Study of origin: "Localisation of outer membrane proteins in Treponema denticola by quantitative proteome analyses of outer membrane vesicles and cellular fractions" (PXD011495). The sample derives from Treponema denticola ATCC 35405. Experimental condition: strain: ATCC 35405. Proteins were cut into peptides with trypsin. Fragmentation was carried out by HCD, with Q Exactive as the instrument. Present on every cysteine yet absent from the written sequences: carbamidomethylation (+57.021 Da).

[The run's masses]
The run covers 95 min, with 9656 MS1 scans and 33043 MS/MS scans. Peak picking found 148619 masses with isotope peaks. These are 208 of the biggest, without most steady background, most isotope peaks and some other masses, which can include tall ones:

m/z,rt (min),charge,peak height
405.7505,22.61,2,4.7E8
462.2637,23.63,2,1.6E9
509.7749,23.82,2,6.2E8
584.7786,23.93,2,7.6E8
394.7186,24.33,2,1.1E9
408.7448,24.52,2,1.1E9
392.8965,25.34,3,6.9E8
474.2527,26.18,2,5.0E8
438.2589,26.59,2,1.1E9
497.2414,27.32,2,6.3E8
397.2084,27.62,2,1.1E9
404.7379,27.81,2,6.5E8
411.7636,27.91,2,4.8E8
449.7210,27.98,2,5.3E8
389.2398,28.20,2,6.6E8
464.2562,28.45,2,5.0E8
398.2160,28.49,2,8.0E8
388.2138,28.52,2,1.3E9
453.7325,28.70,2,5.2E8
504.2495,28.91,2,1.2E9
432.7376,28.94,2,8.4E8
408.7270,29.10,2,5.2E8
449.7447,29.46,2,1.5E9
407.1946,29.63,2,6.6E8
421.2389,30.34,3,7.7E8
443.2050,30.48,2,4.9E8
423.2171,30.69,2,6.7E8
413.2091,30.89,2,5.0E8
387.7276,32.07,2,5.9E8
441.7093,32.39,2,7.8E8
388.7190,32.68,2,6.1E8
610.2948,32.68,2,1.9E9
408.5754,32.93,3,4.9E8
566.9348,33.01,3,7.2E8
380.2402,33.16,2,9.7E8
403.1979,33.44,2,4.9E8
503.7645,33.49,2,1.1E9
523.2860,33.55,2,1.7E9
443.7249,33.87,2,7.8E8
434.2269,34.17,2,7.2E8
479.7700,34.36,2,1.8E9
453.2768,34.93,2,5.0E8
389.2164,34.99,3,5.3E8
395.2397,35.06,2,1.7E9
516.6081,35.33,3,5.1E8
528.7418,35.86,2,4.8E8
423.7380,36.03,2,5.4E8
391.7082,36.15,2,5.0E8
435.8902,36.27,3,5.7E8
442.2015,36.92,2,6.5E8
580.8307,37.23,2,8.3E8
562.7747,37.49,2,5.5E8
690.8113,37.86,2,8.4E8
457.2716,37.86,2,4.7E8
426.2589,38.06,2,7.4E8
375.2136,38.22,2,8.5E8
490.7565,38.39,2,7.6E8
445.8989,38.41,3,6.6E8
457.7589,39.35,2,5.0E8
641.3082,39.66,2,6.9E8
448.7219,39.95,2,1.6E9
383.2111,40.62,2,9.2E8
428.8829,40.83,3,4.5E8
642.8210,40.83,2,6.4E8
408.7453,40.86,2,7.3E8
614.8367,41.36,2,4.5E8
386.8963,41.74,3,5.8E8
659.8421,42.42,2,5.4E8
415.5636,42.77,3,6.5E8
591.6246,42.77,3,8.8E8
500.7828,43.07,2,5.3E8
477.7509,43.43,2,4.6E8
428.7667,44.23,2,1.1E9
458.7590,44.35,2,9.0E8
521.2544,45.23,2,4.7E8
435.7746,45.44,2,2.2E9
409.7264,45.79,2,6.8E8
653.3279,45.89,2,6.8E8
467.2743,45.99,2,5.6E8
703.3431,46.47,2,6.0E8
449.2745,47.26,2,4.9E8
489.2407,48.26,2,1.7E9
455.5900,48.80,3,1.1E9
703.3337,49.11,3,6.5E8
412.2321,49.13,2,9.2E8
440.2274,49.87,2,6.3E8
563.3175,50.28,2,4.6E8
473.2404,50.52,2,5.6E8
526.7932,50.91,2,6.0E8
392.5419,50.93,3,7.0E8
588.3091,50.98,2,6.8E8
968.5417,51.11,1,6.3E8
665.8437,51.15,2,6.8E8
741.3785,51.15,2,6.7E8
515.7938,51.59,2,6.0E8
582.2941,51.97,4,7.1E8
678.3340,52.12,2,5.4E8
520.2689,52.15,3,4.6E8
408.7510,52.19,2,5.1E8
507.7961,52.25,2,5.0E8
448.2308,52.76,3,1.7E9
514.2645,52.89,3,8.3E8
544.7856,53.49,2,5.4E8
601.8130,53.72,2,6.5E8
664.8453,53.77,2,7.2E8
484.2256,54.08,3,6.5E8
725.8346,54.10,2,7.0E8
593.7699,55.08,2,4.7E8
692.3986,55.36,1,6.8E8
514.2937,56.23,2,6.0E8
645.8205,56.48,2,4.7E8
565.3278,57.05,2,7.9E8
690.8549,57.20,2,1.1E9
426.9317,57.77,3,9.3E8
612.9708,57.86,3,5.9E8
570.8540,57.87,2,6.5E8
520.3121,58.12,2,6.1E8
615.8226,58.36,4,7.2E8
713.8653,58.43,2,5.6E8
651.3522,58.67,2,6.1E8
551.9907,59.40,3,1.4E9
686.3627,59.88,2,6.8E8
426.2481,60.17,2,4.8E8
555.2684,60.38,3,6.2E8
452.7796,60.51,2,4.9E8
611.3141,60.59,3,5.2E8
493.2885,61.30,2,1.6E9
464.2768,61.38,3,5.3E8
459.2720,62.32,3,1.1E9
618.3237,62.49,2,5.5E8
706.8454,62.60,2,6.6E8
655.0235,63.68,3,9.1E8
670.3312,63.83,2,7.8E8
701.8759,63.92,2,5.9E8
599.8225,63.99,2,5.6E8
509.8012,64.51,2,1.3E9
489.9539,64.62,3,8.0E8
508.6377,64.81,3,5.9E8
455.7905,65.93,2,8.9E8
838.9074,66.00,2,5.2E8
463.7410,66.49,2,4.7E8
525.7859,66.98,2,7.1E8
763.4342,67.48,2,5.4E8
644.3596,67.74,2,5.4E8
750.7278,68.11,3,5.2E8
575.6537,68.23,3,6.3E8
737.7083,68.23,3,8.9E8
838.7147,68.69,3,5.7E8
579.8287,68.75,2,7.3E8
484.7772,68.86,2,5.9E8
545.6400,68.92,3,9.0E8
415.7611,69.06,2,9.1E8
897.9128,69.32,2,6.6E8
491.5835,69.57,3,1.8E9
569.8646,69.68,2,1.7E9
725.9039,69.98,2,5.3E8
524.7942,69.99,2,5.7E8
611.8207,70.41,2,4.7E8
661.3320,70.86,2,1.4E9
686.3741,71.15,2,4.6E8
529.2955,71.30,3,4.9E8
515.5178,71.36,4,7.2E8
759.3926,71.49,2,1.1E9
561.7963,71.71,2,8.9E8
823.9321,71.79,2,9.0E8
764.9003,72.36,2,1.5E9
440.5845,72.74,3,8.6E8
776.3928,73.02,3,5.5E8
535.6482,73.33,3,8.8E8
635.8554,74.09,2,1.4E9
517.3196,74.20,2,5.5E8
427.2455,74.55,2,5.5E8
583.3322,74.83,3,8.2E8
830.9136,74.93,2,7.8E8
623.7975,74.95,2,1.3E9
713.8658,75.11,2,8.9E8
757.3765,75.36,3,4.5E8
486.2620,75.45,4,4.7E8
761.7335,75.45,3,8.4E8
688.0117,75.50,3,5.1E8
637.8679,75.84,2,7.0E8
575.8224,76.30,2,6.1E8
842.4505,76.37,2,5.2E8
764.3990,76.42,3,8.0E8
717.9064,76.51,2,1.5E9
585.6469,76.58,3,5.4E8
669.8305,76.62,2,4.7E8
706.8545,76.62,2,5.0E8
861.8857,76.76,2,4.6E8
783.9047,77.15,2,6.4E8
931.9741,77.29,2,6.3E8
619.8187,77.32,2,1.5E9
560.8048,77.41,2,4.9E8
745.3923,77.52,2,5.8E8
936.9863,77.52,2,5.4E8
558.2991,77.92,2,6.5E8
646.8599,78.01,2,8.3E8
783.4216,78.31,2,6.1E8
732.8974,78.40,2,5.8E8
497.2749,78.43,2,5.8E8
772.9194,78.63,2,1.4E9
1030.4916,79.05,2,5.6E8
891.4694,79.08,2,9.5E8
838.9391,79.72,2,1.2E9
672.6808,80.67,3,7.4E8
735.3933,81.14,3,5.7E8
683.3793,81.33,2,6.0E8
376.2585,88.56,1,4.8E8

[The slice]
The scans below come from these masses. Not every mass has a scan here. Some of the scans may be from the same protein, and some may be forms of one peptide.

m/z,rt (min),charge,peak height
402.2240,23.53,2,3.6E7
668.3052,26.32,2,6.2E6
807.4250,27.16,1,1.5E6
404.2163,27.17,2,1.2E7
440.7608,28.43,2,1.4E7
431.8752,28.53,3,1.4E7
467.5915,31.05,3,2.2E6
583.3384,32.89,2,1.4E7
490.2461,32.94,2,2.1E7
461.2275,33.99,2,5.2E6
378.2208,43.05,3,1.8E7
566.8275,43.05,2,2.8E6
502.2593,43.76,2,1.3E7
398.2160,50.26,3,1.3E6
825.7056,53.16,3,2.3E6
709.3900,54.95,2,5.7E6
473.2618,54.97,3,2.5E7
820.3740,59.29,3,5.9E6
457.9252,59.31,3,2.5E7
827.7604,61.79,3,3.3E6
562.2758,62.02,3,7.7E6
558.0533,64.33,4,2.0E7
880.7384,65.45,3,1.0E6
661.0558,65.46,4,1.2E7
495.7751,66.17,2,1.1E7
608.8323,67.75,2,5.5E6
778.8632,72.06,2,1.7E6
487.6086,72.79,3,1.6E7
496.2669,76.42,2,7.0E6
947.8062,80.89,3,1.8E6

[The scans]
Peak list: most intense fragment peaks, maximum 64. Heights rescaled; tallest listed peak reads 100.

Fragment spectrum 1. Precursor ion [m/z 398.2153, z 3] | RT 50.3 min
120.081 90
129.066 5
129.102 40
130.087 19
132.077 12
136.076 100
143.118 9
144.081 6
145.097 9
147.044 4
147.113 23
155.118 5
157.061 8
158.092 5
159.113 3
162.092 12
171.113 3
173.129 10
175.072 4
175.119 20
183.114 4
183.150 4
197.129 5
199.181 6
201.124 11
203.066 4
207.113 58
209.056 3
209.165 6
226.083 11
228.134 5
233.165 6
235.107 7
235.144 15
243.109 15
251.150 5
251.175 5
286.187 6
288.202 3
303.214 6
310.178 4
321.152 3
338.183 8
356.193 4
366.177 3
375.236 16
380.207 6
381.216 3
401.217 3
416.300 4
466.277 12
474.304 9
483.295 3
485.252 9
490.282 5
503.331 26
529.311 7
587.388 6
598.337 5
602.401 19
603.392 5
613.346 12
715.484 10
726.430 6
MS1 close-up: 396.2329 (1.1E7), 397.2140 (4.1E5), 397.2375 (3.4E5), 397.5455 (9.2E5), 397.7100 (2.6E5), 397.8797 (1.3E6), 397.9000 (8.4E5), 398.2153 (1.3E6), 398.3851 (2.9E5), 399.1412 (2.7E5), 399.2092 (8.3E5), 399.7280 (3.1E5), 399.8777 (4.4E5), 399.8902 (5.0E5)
Leading candidate: YVSDLFYRK picked at isotope +2
Assignment confidence: fairly confident
Protein: DUF2225 domain-containing protein (TDE_2274, Q73KE4)
Fragment ions: y1 at 147.113; y2 at 303.214; y3 at 466.277; y4 at 613.346; y5 at 726.430; y1-H2O at 129.102; y1-NH3 at 130.087; y2-NH3 at 286.187; a2 at 235.144; F immonium at 120.081; Y immonium at 136.076

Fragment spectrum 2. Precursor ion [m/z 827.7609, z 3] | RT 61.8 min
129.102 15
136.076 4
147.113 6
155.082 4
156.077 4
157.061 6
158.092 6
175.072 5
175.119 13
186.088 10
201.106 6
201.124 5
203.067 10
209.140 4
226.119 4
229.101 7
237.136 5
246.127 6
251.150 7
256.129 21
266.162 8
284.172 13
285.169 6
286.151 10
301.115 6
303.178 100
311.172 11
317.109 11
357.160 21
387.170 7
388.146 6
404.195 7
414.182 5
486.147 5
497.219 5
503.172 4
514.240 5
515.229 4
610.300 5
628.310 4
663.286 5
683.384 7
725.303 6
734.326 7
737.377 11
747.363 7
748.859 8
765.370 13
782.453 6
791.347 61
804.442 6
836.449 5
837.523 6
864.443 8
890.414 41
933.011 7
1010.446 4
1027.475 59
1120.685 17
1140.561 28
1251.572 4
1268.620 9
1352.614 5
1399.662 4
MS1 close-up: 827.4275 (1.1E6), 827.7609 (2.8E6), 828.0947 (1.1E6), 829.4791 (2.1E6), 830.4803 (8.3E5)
Leading candidate: unassigned

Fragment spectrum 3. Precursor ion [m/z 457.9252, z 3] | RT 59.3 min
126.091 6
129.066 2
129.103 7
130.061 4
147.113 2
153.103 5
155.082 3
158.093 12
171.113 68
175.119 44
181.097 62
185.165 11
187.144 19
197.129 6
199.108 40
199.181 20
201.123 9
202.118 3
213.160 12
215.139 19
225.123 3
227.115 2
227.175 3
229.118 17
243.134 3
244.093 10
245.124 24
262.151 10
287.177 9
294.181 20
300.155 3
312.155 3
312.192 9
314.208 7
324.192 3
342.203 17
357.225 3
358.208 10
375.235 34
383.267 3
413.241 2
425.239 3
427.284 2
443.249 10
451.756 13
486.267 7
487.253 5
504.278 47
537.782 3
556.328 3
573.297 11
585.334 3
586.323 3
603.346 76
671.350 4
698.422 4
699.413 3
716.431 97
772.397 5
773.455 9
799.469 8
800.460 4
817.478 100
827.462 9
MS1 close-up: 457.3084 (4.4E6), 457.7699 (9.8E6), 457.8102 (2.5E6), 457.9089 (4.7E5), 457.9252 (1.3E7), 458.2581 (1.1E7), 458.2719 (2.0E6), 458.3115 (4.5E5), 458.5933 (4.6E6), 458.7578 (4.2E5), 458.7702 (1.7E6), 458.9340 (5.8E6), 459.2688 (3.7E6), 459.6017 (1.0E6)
Leading candidate: LIAGDLTDELRR
Assignment confidence: fairly confident
Protein: DUF2225 domain-containing protein (TDE_2274, Q73KE4)
Fragment ions: y1 at 175.119; y4²⁺ at 287.177; y7²⁺ at 451.756; y9²⁺ at 537.782; y10²⁺ at 573.297; b2 at 227.175; y1-NH3 at 158.093; y5-NH3 at 671.350; y6-NH3 at 772.397; a2 at 199.181

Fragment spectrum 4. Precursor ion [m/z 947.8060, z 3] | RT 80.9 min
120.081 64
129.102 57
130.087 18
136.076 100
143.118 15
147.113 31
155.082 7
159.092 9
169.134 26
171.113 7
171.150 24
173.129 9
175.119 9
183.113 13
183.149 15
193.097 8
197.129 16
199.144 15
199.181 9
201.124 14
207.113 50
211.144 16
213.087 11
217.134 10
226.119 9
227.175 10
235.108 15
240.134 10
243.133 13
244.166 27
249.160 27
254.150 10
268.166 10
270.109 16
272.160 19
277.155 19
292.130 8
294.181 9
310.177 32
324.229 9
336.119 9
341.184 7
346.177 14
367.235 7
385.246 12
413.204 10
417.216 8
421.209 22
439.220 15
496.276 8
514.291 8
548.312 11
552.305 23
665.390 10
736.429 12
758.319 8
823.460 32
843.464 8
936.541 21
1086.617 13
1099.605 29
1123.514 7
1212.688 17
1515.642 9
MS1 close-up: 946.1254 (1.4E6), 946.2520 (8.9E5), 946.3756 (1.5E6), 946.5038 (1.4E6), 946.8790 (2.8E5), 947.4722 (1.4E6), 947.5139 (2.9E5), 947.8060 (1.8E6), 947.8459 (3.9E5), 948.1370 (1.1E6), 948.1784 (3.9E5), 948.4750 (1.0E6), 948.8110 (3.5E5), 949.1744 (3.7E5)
Leading candidate: SFGPDVDKNYGYDGIIYLSALLEYK picked at isotope +1
Assignment confidence: confident
Protein: DUF2225 domain-containing protein (TDE_2274, Q73KE4)
Fragment ions: y1 at 147.113; y2 at 310.177; y3 at 439.220; y4 at 552.305; y5 at 665.390; y6 at 736.429; y7 at 823.460; y8 at 936.541; y9 at 1099.605; y10 at 1212.688; b2 at 235.108; b3 at 292.130; b10 at 1123.514; b14 at 1515.642; b14²⁺ at 758.319; y1-H2O at 129.102; y1-NH3 at 130.087; y3-H2O at 421.209; a2 at 207.113; internal GI-CO at 143.118; internal GP at 155.082; internal GI at 171.113; internal LS-CO at 173.129; internal LS-H2O at 183.113; internal II-CO at 199.181; internal LS at 201.124; internal PD at 213.087; internal II at 227.175; internal LE at 243.133; internal IY-CO at 249.160; internal LSA-H2O at 254.150; internal GPD at 270.109; internal LSA at 272.160; internal IY at 277.155; internal GYD at 336.119; internal LSAL at 385.246; F immonium at 120.081; Y immonium at 136.076

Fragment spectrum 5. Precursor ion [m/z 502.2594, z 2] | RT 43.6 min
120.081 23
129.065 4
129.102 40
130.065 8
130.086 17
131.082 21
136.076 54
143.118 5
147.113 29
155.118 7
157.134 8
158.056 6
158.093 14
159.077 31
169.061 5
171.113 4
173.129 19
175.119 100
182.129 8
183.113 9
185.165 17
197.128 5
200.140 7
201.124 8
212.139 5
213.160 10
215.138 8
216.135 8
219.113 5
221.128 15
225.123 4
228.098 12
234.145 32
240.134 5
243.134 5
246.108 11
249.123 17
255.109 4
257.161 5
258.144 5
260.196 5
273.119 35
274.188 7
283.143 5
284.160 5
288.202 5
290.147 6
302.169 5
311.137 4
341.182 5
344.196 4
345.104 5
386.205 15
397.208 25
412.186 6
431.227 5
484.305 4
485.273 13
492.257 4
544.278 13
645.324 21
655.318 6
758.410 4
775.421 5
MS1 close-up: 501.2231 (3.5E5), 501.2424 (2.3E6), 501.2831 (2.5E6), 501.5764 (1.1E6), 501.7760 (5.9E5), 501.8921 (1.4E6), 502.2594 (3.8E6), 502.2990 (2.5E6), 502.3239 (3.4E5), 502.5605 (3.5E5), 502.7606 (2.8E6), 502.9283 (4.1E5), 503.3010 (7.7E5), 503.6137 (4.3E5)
Leading candidate: TGSITFYSK
Assignment confidence: confident
Protein: DUF2225 domain-containing protein (TDE_2274, Q73KE4)
Fragment ions: y1 at 147.113; y2 at 234.145; y3 at 397.208; y4 at 544.278; y5 at 645.324; y6 at 758.410; b2 at 159.077; b3 at 246.108; y1-H2O at 129.102; y1-NH3 at 130.086; y2-H2O at 216.135; b3-H2O at 228.098; b4-H2O at 341.182; a2 at 131.082; internal GSI-H2O at 240.134; internal GSI at 258.144; internal SIT-H2O at 284.160; internal SIT at 302.169; internal TFY at 412.186; F immonium at 120.081; Y immonium at 136.076

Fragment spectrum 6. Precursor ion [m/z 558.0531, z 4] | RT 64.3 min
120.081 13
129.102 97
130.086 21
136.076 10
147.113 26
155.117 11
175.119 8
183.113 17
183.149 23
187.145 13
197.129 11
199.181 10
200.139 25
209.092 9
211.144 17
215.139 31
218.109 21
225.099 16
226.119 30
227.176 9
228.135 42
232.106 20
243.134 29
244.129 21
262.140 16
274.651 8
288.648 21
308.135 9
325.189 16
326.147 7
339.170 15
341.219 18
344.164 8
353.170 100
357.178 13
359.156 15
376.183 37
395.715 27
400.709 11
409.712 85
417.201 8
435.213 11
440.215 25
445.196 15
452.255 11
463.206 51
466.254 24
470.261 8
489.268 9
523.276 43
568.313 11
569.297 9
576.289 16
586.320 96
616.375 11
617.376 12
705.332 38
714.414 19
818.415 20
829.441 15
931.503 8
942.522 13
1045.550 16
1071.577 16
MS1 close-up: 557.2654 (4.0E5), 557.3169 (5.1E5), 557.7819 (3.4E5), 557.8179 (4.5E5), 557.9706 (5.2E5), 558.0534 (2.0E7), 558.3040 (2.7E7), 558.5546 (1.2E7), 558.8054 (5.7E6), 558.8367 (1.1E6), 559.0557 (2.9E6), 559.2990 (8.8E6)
Leading candidate: HSTHLEILNIEIDKPINDK
Assignment confidence: confident
Protein: Uncharacterized protein TP-0789 domain-containing protein (TDE_2703, Q73J73)
Fragment ions: y1 at 147.113; y2 at 262.140; y3 at 376.183; y4 at 489.268; y5 at 586.320; y6 at 714.414; y7 at 829.441; y8 at 942.522; y9 at 1071.577; b2 at 225.099; b3 at 326.147; b4 at 463.206; b4²⁺ at 232.106; b5 at 576.289; b5²⁺ at 288.648; b6 at 705.332; b6²⁺ at 353.170; b7 at 818.415; b7²⁺ at 409.712; b8 at 931.503; b8²⁺ at 466.254; b9 at 1045.550; b9²⁺ at 523.276; y1-H2O at 129.102; y1-NH3 at 130.086; y2-H2O at 244.129; y3-NH3 at 359.156; y5-H2O at 568.313; y5-NH3 at 569.297; b3-H2O at 308.135; b4-H2O at 445.196; b6-H2O²⁺ at 344.164; b7-H2O²⁺ at 400.709; a4 at 435.213; internal PI-CO at 183.149; internal IL-CO at 199.181; internal LN-CO at 200.139; internal PI at 211.144; internal LE-CO at 215.139; internal IL at 227.176; internal LN at 228.135; internal LE at 243.134; internal PIN at 325.189; internal ILN at 341.219; internal NIE at 357.178; internal PIND at 440.215; internal EILN at 470.261

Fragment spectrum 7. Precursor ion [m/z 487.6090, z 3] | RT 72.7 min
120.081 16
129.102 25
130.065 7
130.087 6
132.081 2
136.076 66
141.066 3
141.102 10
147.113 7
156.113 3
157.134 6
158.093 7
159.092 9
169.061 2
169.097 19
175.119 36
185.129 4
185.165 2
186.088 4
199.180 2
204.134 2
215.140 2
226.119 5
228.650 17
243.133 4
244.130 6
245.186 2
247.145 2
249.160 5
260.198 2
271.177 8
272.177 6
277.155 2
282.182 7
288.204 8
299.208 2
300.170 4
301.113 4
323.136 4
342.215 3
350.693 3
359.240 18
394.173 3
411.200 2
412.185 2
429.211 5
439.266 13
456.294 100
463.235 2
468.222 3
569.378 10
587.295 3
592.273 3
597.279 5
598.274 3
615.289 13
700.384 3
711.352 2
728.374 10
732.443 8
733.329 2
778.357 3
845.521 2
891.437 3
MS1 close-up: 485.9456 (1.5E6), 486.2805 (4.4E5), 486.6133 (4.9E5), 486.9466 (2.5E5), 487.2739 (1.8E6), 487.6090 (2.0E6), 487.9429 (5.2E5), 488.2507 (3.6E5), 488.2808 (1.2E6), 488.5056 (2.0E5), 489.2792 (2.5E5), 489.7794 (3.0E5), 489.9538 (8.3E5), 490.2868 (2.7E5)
Leading candidate: ANDKWIYLPALR picked at isotope +1
Assignment confidence: confident
Protein: Uncharacterized protein TP-0789 domain-containing protein (TDE_2703, Q73J73)
Fragment ions: y1 at 175.119; y2 at 288.204; y3 at 359.240; y4 at 456.294; y4²⁺ at 228.650; y5 at 569.378; y6 at 732.443; y7 at 845.521; b2 at 186.088; b3 at 301.113; b4 at 429.211; b5 at 615.289; b6 at 728.374; b7 at 891.437; y2-NH3 at 271.177; y3-NH3 at 342.215; y4-NH3 at 439.266; b2-NH3 at 169.061; b4-H2O at 411.200; b4-NH3 at 412.185; b5-H2O at 597.279; b6-NH3 at 711.352; a2 at 158.093; a5 at 587.295; internal PA-CO at 141.102; internal AL-CO at 157.134; internal PA at 169.097; internal AL at 185.129; internal DK at 244.130; internal IY-CO at 249.160; internal WI-CO at 272.177; internal IY at 277.155; internal LPA at 282.182; internal WI at 300.170; internal WIY at 463.235; Y immonium at 136.076; W immonium at 159.092

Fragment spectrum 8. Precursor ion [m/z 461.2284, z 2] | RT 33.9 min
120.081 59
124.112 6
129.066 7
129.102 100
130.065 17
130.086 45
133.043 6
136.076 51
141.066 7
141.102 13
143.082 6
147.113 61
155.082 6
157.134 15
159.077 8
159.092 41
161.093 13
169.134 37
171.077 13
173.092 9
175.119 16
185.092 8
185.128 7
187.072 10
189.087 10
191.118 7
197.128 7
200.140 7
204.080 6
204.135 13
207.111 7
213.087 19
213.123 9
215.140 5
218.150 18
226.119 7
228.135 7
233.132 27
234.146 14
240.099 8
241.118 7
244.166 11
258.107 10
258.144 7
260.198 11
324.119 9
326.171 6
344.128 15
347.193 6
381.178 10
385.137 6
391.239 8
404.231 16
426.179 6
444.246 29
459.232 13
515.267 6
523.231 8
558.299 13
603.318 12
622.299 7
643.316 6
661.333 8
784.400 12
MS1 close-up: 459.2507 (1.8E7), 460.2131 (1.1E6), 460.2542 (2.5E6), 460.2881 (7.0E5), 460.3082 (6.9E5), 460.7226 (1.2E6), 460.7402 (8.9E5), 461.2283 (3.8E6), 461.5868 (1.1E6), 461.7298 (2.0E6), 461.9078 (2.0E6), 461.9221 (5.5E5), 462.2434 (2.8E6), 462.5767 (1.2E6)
Leading candidate: M[Oxidation]IEQWAK
Assignment confidence: confident
Protein: Uncharacterized protein TP-0789 domain-containing protein (TDE_2703, Q73J73)
Fragment ions: y1 at 147.113; y2 at 218.150; y3 at 404.231; y5 at 661.333; y1-H2O at 129.102; y1-NH3 at 130.086; y2-H2O at 200.140; y4-NH3 at 515.267; y5-H2O at 643.316; b2-CH4SO at 197.128; b3-CH4SO at 326.171; a2 at 233.132; W immonium at 159.092

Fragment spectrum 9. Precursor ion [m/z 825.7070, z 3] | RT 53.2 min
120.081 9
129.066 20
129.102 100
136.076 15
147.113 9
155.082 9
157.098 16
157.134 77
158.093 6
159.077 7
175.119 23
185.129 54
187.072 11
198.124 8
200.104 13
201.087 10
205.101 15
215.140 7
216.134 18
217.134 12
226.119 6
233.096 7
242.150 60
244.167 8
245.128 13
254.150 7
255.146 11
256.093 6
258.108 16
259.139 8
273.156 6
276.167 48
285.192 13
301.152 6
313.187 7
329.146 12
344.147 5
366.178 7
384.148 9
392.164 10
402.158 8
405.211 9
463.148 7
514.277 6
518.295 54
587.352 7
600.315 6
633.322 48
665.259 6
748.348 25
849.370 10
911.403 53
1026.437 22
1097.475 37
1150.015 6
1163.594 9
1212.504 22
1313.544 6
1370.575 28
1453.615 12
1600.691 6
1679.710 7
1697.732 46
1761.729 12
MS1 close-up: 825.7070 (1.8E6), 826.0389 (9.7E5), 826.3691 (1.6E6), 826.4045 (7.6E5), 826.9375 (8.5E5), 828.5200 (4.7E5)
Leading candidate: IAGAEGSKPFM[Oxidation]GTDADYDDLETR
Assignment confidence: confident
Protein: Uncharacterized protein TP-0789 domain-containing protein (TDE_2703, Q73J73)
Fragment ions: y1 at 175.119; y2 at 276.167; y3 at 405.211; y4 at 518.295; y5 at 633.322; y6 at 748.348; y7 at 911.403; y8 at 1026.437; y9 at 1097.475; y10 at 1212.504; y11 at 1313.544; y12 at 1370.575; y15 at 1761.729; b2 at 185.129; b3 at 242.150; b4 at 313.187; y1-NH3 at 158.093; y2-NH3 at 259.139; y13-CH4SO at 1453.615; y15-CH4SO at 1697.732; a2 at 157.134; a4 at 285.192; internal AG at 129.066; internal GT at 159.077; internal EG at 187.072; internal SK-H2O at 198.124; internal AGA at 200.104; internal AE at 201.087; internal SK at 216.134; internal PF-CO at 217.134; internal PF at 245.128; internal GSK-H2O at 255.146; internal GAE at 258.108; internal GSK at 273.156; internal AGAE at 329.146; internal DDL at 344.147; internal PFM[Oxidation] at 392.164; internal PFM[Oxidation]GTD at 665.259; F immonium at 120.081; Y immonium at 136.076

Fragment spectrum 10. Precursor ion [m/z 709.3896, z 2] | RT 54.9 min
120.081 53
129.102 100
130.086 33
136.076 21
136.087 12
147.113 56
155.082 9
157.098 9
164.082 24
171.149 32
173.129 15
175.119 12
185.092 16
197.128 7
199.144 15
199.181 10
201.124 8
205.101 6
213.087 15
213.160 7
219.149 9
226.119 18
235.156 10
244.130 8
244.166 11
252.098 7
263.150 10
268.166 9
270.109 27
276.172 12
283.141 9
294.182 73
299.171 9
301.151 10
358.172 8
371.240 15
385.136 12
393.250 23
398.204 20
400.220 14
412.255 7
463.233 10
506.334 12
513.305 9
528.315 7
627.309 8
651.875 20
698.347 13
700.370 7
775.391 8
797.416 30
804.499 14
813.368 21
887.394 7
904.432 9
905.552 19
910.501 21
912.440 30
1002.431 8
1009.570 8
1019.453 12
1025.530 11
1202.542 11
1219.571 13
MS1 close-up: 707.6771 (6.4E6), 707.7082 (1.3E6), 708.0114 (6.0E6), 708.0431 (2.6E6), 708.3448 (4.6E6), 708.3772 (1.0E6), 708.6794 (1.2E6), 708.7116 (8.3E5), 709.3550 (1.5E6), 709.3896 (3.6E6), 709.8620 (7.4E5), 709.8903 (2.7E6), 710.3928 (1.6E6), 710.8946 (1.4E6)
Leading candidate: DPGDKTGAAVIVFK
Assignment confidence: confident
Protein: Uncharacterized protein TP-0789 domain-containing protein (TDE_2703, Q73J73)
Fragment ions: y1 at 147.113; y2 at 294.182; y3 at 393.250; y4 at 506.334; y8 at 804.499; y9 at 905.552; y13²⁺ at 651.875; b2 at 213.087; b3 at 270.109; b4 at 385.136; b9 at 813.368; b10 at 912.440; b11 at 1025.530; y1-H2O at 129.102; y1-NH3 at 130.086; y2-H2O at 276.172; b3-H2O at 252.098; a2 at 185.092; internal PG at 155.082; internal VI at 213.160; internal DK at 244.130; internal GAAV at 299.171; internal GDK at 301.151; internal PGDK at 398.204; F immonium at 120.081

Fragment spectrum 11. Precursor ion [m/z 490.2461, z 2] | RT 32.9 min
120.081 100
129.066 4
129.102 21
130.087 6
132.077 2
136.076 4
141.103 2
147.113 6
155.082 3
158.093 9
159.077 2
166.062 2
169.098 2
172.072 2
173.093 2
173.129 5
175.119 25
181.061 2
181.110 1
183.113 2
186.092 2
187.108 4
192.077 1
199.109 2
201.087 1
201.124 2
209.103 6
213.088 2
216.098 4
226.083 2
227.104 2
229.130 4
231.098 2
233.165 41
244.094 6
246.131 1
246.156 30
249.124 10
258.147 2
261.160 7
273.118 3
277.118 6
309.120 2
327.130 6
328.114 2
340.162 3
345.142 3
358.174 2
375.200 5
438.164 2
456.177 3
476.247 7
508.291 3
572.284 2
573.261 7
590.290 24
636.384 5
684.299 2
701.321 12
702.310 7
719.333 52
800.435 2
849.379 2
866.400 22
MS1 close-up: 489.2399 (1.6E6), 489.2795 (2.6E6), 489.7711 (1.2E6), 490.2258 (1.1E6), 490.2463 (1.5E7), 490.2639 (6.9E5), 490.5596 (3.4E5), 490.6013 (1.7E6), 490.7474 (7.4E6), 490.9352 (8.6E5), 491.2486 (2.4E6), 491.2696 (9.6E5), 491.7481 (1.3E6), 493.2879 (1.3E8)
Leading candidate: LFENTEAR
Assignment confidence: confident
Protein: DUF2225 domain-containing protein (TDE_2274, Q73KE4)
Fragment ions: y1 at 175.119; y2 at 246.156; y3 at 375.200; y4 at 476.247; y5 at 590.290; y6 at 719.333; y7 at 866.400; b2 at 261.160; y1-NH3 at 158.093; y2-NH3 at 229.130; y3-NH3 at 358.174; y5-H2O at 572.284; y5-NH3 at 573.261; y6-H2O at 701.321; y6-NH3 at 702.310; y7-NH3 at 849.379; a2 at 233.165; internal EA-CO at 173.093; internal EA at 201.087; internal TE-H2O at 213.088; internal NT at 216.098; internal EN-H2O at 226.083; internal TE at 231.098; internal EN at 244.094; internal FE-CO at 249.124; internal FE at 277.118; internal ENT-H2O at 327.130; internal ENT at 345.142; F immonium at 120.081

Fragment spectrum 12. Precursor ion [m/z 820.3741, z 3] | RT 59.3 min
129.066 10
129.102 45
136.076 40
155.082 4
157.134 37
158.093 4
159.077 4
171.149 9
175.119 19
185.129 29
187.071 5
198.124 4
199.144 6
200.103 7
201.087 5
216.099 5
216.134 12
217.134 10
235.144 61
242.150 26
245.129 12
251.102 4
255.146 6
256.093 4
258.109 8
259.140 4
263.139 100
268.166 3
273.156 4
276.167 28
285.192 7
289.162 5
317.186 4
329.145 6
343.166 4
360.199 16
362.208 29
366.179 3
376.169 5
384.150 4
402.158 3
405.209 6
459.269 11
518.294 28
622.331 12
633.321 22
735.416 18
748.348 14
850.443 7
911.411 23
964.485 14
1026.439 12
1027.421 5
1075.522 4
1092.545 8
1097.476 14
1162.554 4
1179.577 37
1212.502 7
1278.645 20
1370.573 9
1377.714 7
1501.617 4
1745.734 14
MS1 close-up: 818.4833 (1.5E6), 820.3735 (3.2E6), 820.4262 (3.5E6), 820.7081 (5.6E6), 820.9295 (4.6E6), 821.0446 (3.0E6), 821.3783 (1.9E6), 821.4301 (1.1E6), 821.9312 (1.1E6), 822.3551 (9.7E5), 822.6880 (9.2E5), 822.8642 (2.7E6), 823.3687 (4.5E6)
Relative to scan 9, the neutral mass is about 16.00 Da lighter. Shared peaks include scan 9's y4, y5, y6, y7, y8, y9, y10 and y12. Moved by the same mass: scan 9's y15 to 1745.734.
Leading candidate: IAGAEGSKPFMGTDADYDDLETR
Assignment confidence: confident
Protein: Uncharacterized protein TP-0789 domain-containing protein (TDE_2703, Q73J73)
Fragment ions: y1 at 175.119; y2 at 276.167; y3 at 405.209; y4 at 518.294; y5 at 633.321; y6 at 748.348; y7 at 911.411; y8 at 1026.439; y9 at 1097.476; y10 at 1212.502; y12 at 1370.573; y13 at 1501.617; y15 at 1745.734; b2 at 185.129; b3 at 242.150; y1-NH3 at 158.093; y2-NH3 at 259.140; a2 at 157.134; internal AGA at 200.103; internal GSK-H2O at 255.146; internal GAE at 258.109; internal GSK at 273.156; internal AGAE at 329.145; internal PFM at 376.169; Y immonium at 136.076
Likely interfering peptide: VYVVSQNDLYVANR/2 at m/z 820.43, with b2 at 263.139; y2 at 289.162; y3 at 360.199; b3 at 362.208; y4 at 459.269; y5 at 622.331; y6 at 735.416; y7 at 850.443; y8 at 964.485; y9 at 1092.545; y10 at 1179.577; y11 at 1278.645; y12 at 1377.714

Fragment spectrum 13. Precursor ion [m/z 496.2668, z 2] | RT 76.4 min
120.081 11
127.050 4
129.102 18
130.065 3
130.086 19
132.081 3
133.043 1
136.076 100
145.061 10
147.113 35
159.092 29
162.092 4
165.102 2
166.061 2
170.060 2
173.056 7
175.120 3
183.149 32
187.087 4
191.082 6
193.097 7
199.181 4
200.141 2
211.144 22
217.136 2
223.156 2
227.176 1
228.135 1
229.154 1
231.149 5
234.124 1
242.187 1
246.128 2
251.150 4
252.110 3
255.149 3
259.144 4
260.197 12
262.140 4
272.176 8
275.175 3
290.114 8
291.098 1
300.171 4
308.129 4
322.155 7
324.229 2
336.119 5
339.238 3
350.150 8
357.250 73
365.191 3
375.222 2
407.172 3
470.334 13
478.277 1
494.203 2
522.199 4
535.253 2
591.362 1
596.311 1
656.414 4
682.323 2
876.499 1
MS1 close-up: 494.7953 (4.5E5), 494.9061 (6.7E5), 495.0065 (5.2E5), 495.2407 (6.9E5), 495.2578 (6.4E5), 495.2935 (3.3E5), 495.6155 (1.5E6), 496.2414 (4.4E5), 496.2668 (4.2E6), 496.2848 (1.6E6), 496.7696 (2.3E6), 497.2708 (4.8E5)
Leading candidate: N[Deamidated]GYWIPIK
Assignment confidence: confident
Protein: Uncharacterized protein TP-0789 domain-containing protein (TDE_2703, Q73J73)
Fragment ions: y1 at 147.113; y2 at 260.197; y3 at 357.250; y4 at 470.334; y5 at 656.414; y7 at 876.499; b2 at 173.056; b3 at 336.119; b4 at 522.199; y1-H2O at 129.102; y1-NH3 at 130.086; y2-H2O at 242.187; y3-H2O at 339.238; a2 at 145.061; a4 at 494.203; internal IP-CO at 183.149; internal IP at 211.144; internal WI-CO at 272.176; internal WI at 300.171; internal YW-CO at 322.155; internal IPI at 324.229; internal YW at 350.150; internal GYW at 407.172; Y immonium at 136.076; W immonium at 159.092

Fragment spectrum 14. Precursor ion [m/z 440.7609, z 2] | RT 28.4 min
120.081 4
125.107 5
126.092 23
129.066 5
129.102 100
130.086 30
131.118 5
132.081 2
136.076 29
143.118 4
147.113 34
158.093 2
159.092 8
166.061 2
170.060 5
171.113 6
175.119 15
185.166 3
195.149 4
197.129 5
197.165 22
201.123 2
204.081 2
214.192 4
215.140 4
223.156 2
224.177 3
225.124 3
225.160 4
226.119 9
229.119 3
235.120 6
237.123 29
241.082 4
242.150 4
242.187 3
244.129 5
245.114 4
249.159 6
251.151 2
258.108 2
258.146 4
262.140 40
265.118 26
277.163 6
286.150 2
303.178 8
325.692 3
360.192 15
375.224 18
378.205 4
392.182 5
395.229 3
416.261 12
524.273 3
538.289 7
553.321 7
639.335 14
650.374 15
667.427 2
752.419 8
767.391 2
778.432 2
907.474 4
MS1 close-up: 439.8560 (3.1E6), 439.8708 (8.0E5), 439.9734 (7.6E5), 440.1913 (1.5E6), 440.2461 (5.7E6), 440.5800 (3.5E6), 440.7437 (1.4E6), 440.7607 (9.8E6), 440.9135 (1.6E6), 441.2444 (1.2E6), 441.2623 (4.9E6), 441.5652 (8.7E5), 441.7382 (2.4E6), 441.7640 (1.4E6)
Leading candidate: KITYIDK
Assignment confidence: confident
Protein: Uncharacterized protein TP-0789 domain-containing protein (TDE_2703, Q73J73)
Fragment ions: y1 at 147.113; y2 at 262.140; y3 at 375.224; y4 at 538.289; y5 at 639.335; y6 at 752.419; b2 at 242.187; y1-H2O at 129.102; y1-NH3 at 130.086; y2-H2O at 244.129; y2-NH3 at 245.114; b2-H2O at 224.177; b2-NH3 at 225.160; a2 at 214.192; internal ITY-H2O at 360.192; internal ITY at 378.205; internal YID at 392.182; Y immonium at 136.076

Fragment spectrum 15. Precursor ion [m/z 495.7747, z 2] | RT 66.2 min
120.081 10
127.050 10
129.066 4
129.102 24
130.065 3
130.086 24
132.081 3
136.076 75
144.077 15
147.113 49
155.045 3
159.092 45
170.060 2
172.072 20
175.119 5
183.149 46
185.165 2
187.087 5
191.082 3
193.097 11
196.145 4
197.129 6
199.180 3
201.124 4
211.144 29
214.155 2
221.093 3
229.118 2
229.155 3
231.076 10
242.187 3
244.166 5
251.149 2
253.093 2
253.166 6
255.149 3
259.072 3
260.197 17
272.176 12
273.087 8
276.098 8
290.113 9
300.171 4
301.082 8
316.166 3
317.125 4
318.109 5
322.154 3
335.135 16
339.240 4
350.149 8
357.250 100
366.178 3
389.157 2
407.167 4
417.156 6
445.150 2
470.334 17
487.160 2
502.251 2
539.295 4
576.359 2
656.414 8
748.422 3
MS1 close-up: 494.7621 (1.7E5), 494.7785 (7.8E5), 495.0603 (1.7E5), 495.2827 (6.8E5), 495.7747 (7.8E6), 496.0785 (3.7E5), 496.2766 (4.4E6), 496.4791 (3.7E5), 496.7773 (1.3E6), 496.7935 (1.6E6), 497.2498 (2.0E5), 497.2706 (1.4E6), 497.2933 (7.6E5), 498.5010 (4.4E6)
Compared with scan 13, this peptide measures about 0.98 Da lighter. Recurring here: that scan's y1, y2, y3, y4 and y5. Moved by the same mass: scan 13's b2 to 172.072, b3 to 335.135.
Leading candidate: NGYWIPIK
Assignment confidence: confident
Protein: Uncharacterized protein TP-0789 domain-containing protein (TDE_2703, Q73J73)
Fragment ions: y1 at 147.113; y2 at 260.197; y3 at 357.250; y4 at 470.334; y5 at 656.414; b2 at 172.072; b3 at 335.135; y1-H2O at 129.102; y1-NH3 at 130.086; y2-H2O at 242.187; y3-H2O at 339.240; b2-NH3 at 155.045; b3-H2O at 317.125; b3-NH3 at 318.109; a2 at 144.077; internal IP-CO at 183.149; internal GY-CO at 193.097; internal IP at 211.144; internal GY at 221.093; internal WI-CO at 272.176; internal WI at 300.171; internal YW-CO at 322.154; internal YW at 350.149; Y immonium at 136.076; W immonium at 159.092

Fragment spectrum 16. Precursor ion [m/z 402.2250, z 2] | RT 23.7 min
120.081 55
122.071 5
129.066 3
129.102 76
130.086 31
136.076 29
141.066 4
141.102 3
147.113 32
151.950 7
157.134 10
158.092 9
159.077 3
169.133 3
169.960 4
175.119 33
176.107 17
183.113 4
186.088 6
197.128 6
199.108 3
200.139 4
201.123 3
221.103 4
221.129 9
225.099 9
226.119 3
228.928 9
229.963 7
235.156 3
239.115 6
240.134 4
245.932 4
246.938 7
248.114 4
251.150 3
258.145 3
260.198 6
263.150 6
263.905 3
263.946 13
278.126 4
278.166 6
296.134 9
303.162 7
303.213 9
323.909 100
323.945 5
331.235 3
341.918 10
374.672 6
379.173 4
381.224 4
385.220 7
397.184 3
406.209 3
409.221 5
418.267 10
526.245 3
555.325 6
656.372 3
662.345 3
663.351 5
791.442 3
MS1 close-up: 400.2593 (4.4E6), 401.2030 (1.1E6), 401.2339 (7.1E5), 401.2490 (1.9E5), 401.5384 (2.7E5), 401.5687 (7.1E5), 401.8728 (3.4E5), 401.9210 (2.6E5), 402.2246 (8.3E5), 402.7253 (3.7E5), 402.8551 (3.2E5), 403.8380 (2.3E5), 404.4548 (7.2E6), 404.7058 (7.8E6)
Leading candidate: FTHSALK
Assignment confidence: confident
Protein: Uncharacterized protein TP-0789 domain-containing protein (TDE_2703, Q73J73)
Fragment ions: y1 at 147.113; y2 at 260.198; y3 at 331.235; y4 at 418.267; y5 at 555.325; y5²⁺ at 278.166; y6 at 656.372; y1-H2O at 129.102; y1-NH3 at 130.086; y4-NH3²⁺ at 201.123; b5-H2O at 526.245; a2 at 221.129; internal HSA-H2O at 278.126; internal HSA at 296.134; internal THSA at 397.184; internal HSAL at 409.221; F immonium at 120.081

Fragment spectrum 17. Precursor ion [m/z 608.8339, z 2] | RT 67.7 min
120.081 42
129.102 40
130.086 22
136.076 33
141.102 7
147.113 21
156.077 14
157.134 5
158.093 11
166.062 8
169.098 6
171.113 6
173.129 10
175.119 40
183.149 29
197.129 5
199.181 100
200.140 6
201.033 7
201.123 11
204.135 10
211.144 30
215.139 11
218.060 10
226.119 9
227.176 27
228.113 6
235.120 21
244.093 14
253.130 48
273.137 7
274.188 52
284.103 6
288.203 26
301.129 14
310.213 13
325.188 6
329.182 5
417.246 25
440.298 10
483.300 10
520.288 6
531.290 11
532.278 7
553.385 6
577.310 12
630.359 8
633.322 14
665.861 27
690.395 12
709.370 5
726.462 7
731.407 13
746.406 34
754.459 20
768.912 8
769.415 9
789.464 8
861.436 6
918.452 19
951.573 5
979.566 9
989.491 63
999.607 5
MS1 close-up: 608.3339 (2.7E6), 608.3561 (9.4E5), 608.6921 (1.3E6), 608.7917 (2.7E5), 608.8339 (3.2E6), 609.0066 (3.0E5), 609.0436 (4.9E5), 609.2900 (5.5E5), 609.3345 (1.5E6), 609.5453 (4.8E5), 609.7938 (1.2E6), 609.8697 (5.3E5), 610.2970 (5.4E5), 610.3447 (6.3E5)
Leading candidate: LIAGDLTDELR picked at isotope +1
Assignment confidence: confident
Protein: DUF2225 domain-containing protein (TDE_2274, Q73KE4)
Fragment ions: y1 at 175.119; y2 at 288.203; y3 at 417.246; y4 at 532.278; y5 at 633.322; y6 at 746.406; y7 at 861.436; y8 at 918.452; y9 at 989.491; b2 at 227.176; y1-NH3 at 158.093; a2 at 199.181; internal AGD at 244.093

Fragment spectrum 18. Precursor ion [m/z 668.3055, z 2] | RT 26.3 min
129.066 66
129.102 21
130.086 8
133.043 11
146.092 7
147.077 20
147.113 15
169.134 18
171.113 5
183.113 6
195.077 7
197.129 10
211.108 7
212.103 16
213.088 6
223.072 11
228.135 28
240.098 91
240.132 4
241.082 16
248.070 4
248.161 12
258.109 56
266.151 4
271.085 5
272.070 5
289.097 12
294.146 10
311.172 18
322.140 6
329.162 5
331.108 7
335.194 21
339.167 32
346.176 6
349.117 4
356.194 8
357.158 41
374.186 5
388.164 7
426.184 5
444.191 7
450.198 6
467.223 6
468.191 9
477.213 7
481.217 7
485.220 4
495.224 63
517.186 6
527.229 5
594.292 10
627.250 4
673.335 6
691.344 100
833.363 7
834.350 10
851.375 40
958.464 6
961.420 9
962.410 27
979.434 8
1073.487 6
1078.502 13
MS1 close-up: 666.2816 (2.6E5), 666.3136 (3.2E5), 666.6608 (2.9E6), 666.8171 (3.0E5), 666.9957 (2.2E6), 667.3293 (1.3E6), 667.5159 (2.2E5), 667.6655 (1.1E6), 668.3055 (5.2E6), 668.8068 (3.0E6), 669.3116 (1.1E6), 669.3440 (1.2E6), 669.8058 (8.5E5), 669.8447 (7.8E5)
Leading candidate: EQVQCPVCSTK
Assignment confidence: confident
Protein: DUF2225 domain-containing protein (TDE_2274, Q73KE4)
Fragment ions: y1 at 147.113; y2 at 248.161; y3 at 335.194; y4 at 495.224; y5 at 594.292; y6 at 691.344; y6²⁺ at 346.176; y7 at 851.375; y8 at 979.434; y9 at 1078.502; b2 at 258.109; y1-H2O at 129.102; y1-NH3 at 130.086; y4-H2O at 477.213; y6-H2O at 673.335; y7-H2O at 833.363; y7-NH3 at 834.350; y8-H2O at 961.420; y8-NH3 at 962.410; y8-H2O²⁺ at 481.217; b2-H2O at 240.098; b2-NH3 at 241.082; b3-H2O at 339.167; b4-H2O at 467.223; b5-H2O at 627.250; internal PV-CO at 169.134; internal PV at 197.129; internal QV at 228.135; internal CS at 248.070; internal QC at 289.097; internal CST-H2O at 331.108; internal CST at 349.117; internal QVQ at 356.194; internal CPV at 357.158; internal VQC at 388.164; internal PVCS at 444.191; internal VQCP at 485.220; internal CPVC at 517.186; C(cam) immonium at 133.043

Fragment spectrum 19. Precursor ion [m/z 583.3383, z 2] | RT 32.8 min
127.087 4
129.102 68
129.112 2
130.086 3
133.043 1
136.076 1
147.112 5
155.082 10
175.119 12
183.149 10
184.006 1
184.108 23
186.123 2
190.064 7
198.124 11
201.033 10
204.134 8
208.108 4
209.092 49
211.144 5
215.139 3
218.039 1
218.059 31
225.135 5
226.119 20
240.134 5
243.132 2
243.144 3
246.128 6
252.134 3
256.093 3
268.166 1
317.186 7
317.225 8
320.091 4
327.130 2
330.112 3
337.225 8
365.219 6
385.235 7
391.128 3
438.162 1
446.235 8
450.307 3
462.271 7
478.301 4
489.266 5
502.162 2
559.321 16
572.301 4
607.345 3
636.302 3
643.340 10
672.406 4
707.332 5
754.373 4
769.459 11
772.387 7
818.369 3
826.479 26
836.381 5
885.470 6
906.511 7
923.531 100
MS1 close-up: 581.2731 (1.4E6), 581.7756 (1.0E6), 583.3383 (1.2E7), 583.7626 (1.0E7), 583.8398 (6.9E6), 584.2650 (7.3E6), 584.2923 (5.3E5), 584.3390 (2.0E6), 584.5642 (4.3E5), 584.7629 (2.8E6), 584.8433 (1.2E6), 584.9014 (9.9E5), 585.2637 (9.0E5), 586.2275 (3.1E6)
Leading candidate: NKPGPILEAAR
Assignment confidence: confident
Protein: DUF2225 domain-containing protein (TDE_2274, Q73KE4)
Fragment ions: y1 at 175.119; y4 at 446.235; y5 at 559.321; y6 at 672.406; y7 at 769.459; y7²⁺ at 385.235; y8 at 826.479; y9 at 923.531; y9²⁺ at 462.271; b2 at 243.144; y9-NH3 at 906.511; b2-H2O at 225.135; b2-NH3 at 226.119; internal PGP at 252.134; internal GPI at 268.166; internal PGPI at 365.219; internal PGPIL at 478.301; internal PGPILE at 607.345; R immonium at 129.112

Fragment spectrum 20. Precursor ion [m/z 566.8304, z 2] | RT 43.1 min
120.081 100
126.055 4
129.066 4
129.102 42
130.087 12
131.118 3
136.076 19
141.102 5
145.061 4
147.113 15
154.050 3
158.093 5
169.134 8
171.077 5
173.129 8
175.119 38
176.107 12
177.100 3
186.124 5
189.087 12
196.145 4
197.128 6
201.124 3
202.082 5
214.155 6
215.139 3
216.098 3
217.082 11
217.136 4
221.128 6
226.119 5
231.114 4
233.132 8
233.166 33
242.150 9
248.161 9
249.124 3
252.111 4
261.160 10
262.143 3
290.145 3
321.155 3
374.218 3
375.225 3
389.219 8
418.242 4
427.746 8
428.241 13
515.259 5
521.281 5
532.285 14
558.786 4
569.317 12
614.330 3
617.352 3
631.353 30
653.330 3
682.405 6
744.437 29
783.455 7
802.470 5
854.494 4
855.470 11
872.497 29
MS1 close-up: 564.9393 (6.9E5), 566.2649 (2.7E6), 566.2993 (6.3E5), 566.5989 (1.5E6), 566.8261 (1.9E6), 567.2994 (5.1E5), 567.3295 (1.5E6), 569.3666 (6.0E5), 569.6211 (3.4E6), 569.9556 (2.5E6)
Leading candidate: FLQIVNKDR
Assignment confidence: confident
Protein: Uncharacterized protein TP-0789 domain-containing protein (TDE_2703, Q73J73)
Fragment ions: y1 at 175.119; y2 at 290.145; y3 at 418.242; y4 at 532.285; y5 at 631.353; y6 at 744.437; y7 at 872.497; b2 at 261.160; b3 at 389.219; y1-NH3 at 158.093; y4-NH3 at 515.259; y5-NH3 at 614.330; y7-H2O at 854.494; y7-NH3 at 855.470; y7-H2O²⁺ at 427.746; y7-NH3²⁺ at 428.241; a2 at 233.166; internal LQ-CO at 214.155; internal LQ at 242.150; F immonium at 120.081

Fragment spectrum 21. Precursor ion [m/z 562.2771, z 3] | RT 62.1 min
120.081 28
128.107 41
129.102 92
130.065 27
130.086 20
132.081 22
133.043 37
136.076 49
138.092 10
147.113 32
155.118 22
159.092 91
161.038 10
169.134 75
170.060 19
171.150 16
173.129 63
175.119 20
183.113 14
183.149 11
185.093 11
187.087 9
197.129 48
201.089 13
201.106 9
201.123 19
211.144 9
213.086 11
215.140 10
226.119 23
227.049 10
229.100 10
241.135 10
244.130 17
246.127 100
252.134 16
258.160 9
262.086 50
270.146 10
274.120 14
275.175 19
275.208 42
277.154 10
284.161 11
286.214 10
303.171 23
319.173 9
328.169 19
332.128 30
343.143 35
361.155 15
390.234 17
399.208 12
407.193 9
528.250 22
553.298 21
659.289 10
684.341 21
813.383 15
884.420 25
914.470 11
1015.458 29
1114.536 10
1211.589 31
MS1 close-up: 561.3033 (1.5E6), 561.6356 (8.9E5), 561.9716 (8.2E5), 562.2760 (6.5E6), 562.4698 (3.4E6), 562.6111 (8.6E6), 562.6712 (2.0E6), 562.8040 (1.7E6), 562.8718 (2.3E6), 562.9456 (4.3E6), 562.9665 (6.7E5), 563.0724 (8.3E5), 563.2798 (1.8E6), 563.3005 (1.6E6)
Leading candidate: VTCIPVMAEMYDKK
Assignment confidence: confident
Protein: Uncharacterized protein TP-0789 domain-containing protein (TDE_2703, Q73J73)
Fragment ions: y1 at 147.113; y2 at 275.208; y3 at 390.234; y4 at 553.298; y4²⁺ at 277.154; y5 at 684.341; y6 at 813.383; y6²⁺ at 407.193; y7 at 884.420; y8 at 1015.458; y9 at 1114.536; y10 at 1211.589; b2 at 201.123; b3 at 361.155; y1-H2O at 129.102; y1-NH3 at 130.086; b2-H2O at 183.113; b3-H2O at 343.143; a2 at 173.129; internal PVM at 328.169; internal MAE at 332.128; internal PVMA at 399.208; internal PVMAE at 528.250; internal PVMAEM at 659.289; C(cam) immonium at 133.043; Y immonium at 136.076

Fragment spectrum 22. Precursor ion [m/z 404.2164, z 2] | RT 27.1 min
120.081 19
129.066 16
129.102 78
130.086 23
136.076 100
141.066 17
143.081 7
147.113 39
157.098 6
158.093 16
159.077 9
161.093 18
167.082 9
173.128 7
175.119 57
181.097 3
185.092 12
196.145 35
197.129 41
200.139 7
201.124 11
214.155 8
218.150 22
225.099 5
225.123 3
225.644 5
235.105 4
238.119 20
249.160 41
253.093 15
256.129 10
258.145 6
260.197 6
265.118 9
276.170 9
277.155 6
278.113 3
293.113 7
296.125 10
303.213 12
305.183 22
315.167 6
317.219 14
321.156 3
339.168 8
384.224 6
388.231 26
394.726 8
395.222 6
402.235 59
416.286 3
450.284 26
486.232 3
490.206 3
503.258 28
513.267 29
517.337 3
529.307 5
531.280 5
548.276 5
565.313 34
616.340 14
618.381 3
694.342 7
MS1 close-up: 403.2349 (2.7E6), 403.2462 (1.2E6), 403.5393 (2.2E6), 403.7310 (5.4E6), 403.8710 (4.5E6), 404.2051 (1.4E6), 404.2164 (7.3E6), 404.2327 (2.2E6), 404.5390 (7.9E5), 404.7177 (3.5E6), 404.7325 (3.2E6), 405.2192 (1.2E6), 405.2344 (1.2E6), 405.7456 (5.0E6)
Leading candidate: LYEPSAK
Assignment confidence: confident
Protein: DUF2225 domain-containing protein (TDE_2274, Q73KE4)
Fragment ions: y1 at 147.113; y2 at 218.150; y3 at 305.183; y4 at 402.235; y5 at 531.280; y6 at 694.342; b2 at 277.155; y1-H2O at 129.102; y1-NH3 at 130.086; y2-H2O at 200.139; y2-NH3 at 201.124; y4-H2O at 384.224; y5-H2O at 513.267; a2 at 249.160; internal PSA-H2O at 238.119; internal PSA at 256.129; Y immonium at 136.076

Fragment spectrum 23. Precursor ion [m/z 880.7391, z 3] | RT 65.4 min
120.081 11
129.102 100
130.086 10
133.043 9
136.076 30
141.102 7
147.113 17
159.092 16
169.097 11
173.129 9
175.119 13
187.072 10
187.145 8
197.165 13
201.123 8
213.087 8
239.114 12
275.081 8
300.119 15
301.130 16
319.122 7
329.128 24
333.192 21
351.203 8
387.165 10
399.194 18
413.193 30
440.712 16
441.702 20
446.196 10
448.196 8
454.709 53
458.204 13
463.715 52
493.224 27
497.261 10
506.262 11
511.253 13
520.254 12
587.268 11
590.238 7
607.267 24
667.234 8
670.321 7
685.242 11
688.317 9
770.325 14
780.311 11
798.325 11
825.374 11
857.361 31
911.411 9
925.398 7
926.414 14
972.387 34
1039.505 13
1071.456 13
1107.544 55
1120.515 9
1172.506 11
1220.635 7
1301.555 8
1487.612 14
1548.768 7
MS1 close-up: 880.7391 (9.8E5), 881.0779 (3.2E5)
Leading candidate: KIDDDTHTLLGEETVDSYNCWK picked at isotope +1
Assignment confidence: confident
Protein: Uncharacterized protein TP-0789 domain-containing protein (TDE_2703, Q73J73)
Fragment ions: y1 at 147.113; y2 at 333.192; y3 at 493.224; y4 at 607.267; y5 at 770.325; y6 at 857.361; y7 at 972.387; y8 at 1071.456; y9 at 1172.506; y10 at 1301.555; y12 at 1487.612; b5 at 587.268; b6 at 688.317; b7 at 825.374; b7²⁺ at 413.193; b8 at 926.414; b8²⁺ at 463.715; b9 at 1039.505; b9²⁺ at 520.254; y1-H2O at 129.102; y1-NH3 at 130.086; y4-NH3 at 590.238; b8-H2O²⁺ at 454.709; b9-H2O²⁺ at 511.253; internal TV-CO at 173.129; internal GE at 187.072; internal TV at 201.123; internal TH at 239.114; internal NC at 275.081; C(cam) immonium at 133.043; Y immonium at 136.076; W immonium at 159.092

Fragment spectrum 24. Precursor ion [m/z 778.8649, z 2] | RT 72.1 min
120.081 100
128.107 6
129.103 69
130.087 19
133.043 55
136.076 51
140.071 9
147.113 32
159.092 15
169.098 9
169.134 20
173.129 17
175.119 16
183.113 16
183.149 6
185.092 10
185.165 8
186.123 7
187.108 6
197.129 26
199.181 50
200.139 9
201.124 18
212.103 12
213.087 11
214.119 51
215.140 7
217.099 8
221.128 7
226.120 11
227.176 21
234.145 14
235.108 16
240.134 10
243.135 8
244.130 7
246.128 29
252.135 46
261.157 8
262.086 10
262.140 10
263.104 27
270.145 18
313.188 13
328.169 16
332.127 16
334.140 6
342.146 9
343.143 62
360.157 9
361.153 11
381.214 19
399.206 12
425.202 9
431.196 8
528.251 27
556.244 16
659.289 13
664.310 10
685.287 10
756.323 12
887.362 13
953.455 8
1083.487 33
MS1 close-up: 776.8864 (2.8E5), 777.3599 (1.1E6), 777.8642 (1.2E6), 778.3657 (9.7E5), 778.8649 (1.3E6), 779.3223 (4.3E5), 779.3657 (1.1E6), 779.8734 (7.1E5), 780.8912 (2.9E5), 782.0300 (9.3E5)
Relative to scan 21, this peptide measures about 128.09 Da lighter. The peaks in common include scan 21's b2, b3 and y1. Shifted by that mass: scan 21's y3 to 262.140 (y2 here), y4 to 425.202 (y3 here), y5 to 556.244 (y4 here), y6 to 685.287 (y5 here), y7 to 756.323 (y6 here).
Leading candidate: VTCIPVMAEMYDK
Assignment confidence: confident
Protein: Uncharacterized protein TP-0789 domain-containing protein (TDE_2703, Q73J73)
Fragment ions: y1 at 147.113; y2 at 262.140; y3 at 425.202; y4 at 556.244; y5 at 685.287; y6 at 756.323; y7 at 887.362; y9 at 1083.487; b2 at 201.124; b3 at 361.153; y1-H2O at 129.103; y1-NH3 at 130.087; y2-H2O at 244.130; b2-H2O at 183.113; b3-H2O at 343.143; a2 at 173.129; internal PVM at 328.169; internal MAE at 332.127; internal PVMA at 399.206; internal VMAE at 431.196; internal PVMAE at 528.251; internal PVMAEM at 659.289; C(cam) immonium at 133.043; Y immonium at 136.076

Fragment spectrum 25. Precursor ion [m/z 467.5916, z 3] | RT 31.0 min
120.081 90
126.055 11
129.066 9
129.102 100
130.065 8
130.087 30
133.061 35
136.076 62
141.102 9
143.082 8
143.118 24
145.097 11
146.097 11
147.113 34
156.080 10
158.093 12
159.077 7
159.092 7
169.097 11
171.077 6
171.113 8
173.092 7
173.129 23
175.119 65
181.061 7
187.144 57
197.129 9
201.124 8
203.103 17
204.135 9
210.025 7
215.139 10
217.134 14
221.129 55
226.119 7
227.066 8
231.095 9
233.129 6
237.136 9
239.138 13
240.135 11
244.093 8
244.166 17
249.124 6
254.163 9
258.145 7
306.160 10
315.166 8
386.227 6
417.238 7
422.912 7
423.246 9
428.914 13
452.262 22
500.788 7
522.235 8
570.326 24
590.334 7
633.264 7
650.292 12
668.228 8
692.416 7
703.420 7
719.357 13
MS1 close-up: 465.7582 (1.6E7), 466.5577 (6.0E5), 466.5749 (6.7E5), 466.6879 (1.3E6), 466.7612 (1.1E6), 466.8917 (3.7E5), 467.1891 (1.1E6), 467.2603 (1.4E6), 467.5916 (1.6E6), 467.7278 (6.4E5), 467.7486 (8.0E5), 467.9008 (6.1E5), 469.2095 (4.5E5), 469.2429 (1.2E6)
Leading candidate: not identified

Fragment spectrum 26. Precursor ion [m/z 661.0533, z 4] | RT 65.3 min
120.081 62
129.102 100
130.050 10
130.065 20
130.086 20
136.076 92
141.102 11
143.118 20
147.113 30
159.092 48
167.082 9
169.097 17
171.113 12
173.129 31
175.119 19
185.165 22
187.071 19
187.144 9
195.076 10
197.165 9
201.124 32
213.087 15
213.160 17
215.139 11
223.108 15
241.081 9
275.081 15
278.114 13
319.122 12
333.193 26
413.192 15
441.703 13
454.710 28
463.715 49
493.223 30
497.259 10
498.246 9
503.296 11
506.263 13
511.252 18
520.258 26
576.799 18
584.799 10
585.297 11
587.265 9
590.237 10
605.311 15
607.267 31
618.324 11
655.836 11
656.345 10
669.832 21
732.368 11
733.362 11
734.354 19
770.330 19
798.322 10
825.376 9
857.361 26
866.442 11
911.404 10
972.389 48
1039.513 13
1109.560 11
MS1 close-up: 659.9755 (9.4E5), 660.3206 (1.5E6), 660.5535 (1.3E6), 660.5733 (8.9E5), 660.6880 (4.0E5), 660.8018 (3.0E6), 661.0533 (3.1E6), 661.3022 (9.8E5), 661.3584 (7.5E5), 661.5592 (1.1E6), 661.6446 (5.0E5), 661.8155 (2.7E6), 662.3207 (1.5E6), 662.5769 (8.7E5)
Leading candidate: KIDDDTHTLLGEETVDSYNCWK picked at isotope +2
Assignment confidence: confident
Protein: Uncharacterized protein TP-0789 domain-containing protein (TDE_2703, Q73J73)
Fragment ions: y1 at 147.113; y2 at 333.193; y3 at 493.223; y4 at 607.267; y5 at 770.330; y6 at 857.361; y7 at 972.389; b5 at 587.265; b7 at 825.376; b7²⁺ at 413.192; b8²⁺ at 463.715; b9 at 1039.513; b9²⁺ at 520.258; b10²⁺ at 576.799; b11²⁺ at 605.311; b12²⁺ at 669.832; b13²⁺ at 734.354; y1-H2O at 129.102; y1-NH3 at 130.086; y4-NH3 at 590.237; b8-H2O²⁺ at 454.710; b9-H2O²⁺ at 511.252; internal LG-CO at 143.118; internal LG at 171.113; internal TV-CO at 173.129; internal GE at 187.071; internal TL-CO at 187.144; internal TV at 201.124; internal TL at 215.139; internal NC at 275.081; internal YN at 278.114; Y immonium at 136.076; W immonium at 159.092

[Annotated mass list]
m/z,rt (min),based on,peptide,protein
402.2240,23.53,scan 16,FTHSALK,Uncharacterized protein TP-0789 domain-containing protein (Q73J73)
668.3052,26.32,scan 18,EQVQCPVCSTK,DUF2225 domain-containing protein (Q73KE4)
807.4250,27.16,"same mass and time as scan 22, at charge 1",LYEPSAK,DUF2225 domain-containing protein (Q73KE4)
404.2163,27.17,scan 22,LYEPSAK,DUF2225 domain-containing protein (Q73KE4)
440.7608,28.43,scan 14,KITYIDK,Uncharacterized protein TP-0789 domain-containing protein (Q73J73)
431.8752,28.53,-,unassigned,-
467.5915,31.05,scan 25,unassigned,-
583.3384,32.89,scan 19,NKPGPILEAAR,DUF2225 domain-containing protein (Q73KE4)
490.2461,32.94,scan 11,LFENTEAR,DUF2225 domain-containing protein (Q73KE4)
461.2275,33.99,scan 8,M[Oxidation]IEQWAK,Uncharacterized protein TP-0789 domain-containing protein (Q73J73)
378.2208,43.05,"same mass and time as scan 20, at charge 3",FLQIVNKDR,Uncharacterized protein TP-0789 domain-containing protein (Q73J73)
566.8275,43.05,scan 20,FLQIVNKDR,Uncharacterized protein TP-0789 domain-containing protein (Q73J73)
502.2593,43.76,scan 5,TGSITFYSK,DUF2225 domain-containing protein (Q73KE4)
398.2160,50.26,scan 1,YVSDLFYRK picked at isotope +2,DUF2225 domain-containing protein (Q73KE4)
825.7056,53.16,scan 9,IAGAEGSKPFM[Oxidation]GTDADYDDLETR,Uncharacterized protein TP-0789 domain-containing protein (Q73J73)
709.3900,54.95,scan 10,DPGDKTGAAVIVFK,Uncharacterized protein TP-0789 domain-containing protein (Q73J73)
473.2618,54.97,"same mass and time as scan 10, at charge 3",DPGDKTGAAVIVFK,Uncharacterized protein TP-0789 domain-containing protein (Q73J73)
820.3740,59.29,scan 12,IAGAEGSKPFMGTDADYDDLETR,Uncharacterized protein TP-0789 domain-containing protein (Q73J73)
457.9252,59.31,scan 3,LIAGDLTDELRR,DUF2225 domain-containing protein (Q73KE4)
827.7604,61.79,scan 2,unassigned,-
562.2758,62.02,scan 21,VTCIPVMAEMYDKK,Uncharacterized protein TP-0789 domain-containing protein (Q73J73)
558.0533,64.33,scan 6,HSTHLEILNIEIDKPINDK,Uncharacterized protein TP-0789 domain-containing protein (Q73J73)
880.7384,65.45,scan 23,KIDDDTHTLLGEETVDSYNCWK picked at isotope +1,Uncharacterized protein TP-0789 domain-containing protein (Q73J73)
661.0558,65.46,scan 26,KIDDDTHTLLGEETVDSYNCWK picked at isotope +2,Uncharacterized protein TP-0789 domain-containing protein (Q73J73)
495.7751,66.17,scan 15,NGYWIPIK,Uncharacterized protein TP-0789 domain-containing protein (Q73J73)
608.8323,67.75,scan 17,LIAGDLTDELR picked at isotope +1,DUF2225 domain-containing protein (Q73KE4)
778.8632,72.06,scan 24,VTCIPVMAEMYDK,Uncharacterized protein TP-0789 domain-containing protein (Q73J73)
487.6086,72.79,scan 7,ANDKWIYLPALR picked at isotope +1,Uncharacterized protein TP-0789 domain-containing protein (Q73J73)
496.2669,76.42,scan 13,N[Deamidated]GYWIPIK,Uncharacterized protein TP-0789 domain-containing protein (Q73J73)
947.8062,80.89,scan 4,SFGPDVDKNYGYDGIIYLSALLEYK picked at isotope +1,DUF2225 domain-containing protein (Q73KE4)

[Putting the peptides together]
- Scans 1, 3, 4, 5, 11, 17, 18, 19 and 22: 9 peptides of DUF2225 domain-containing protein (TDE_2274, Q73KE4). These scans cover residues 12-31, 44-62, 99-106, 177-185, 209-233 and 266-276 of its 291 residues.
- Scans 6, 7, 8, 9, 10, 12, 13, 14, 15, 16, 20, 21, 23, 24 and 26: 12 peptides of Uncharacterized protein TP-0789 domain-containing protein (TDE_2703, Q73J73). These scans cover residues 43-49, 63-83, 93-113, 118-162, 178-198, 214-221 and 231-249 of its 261 residues.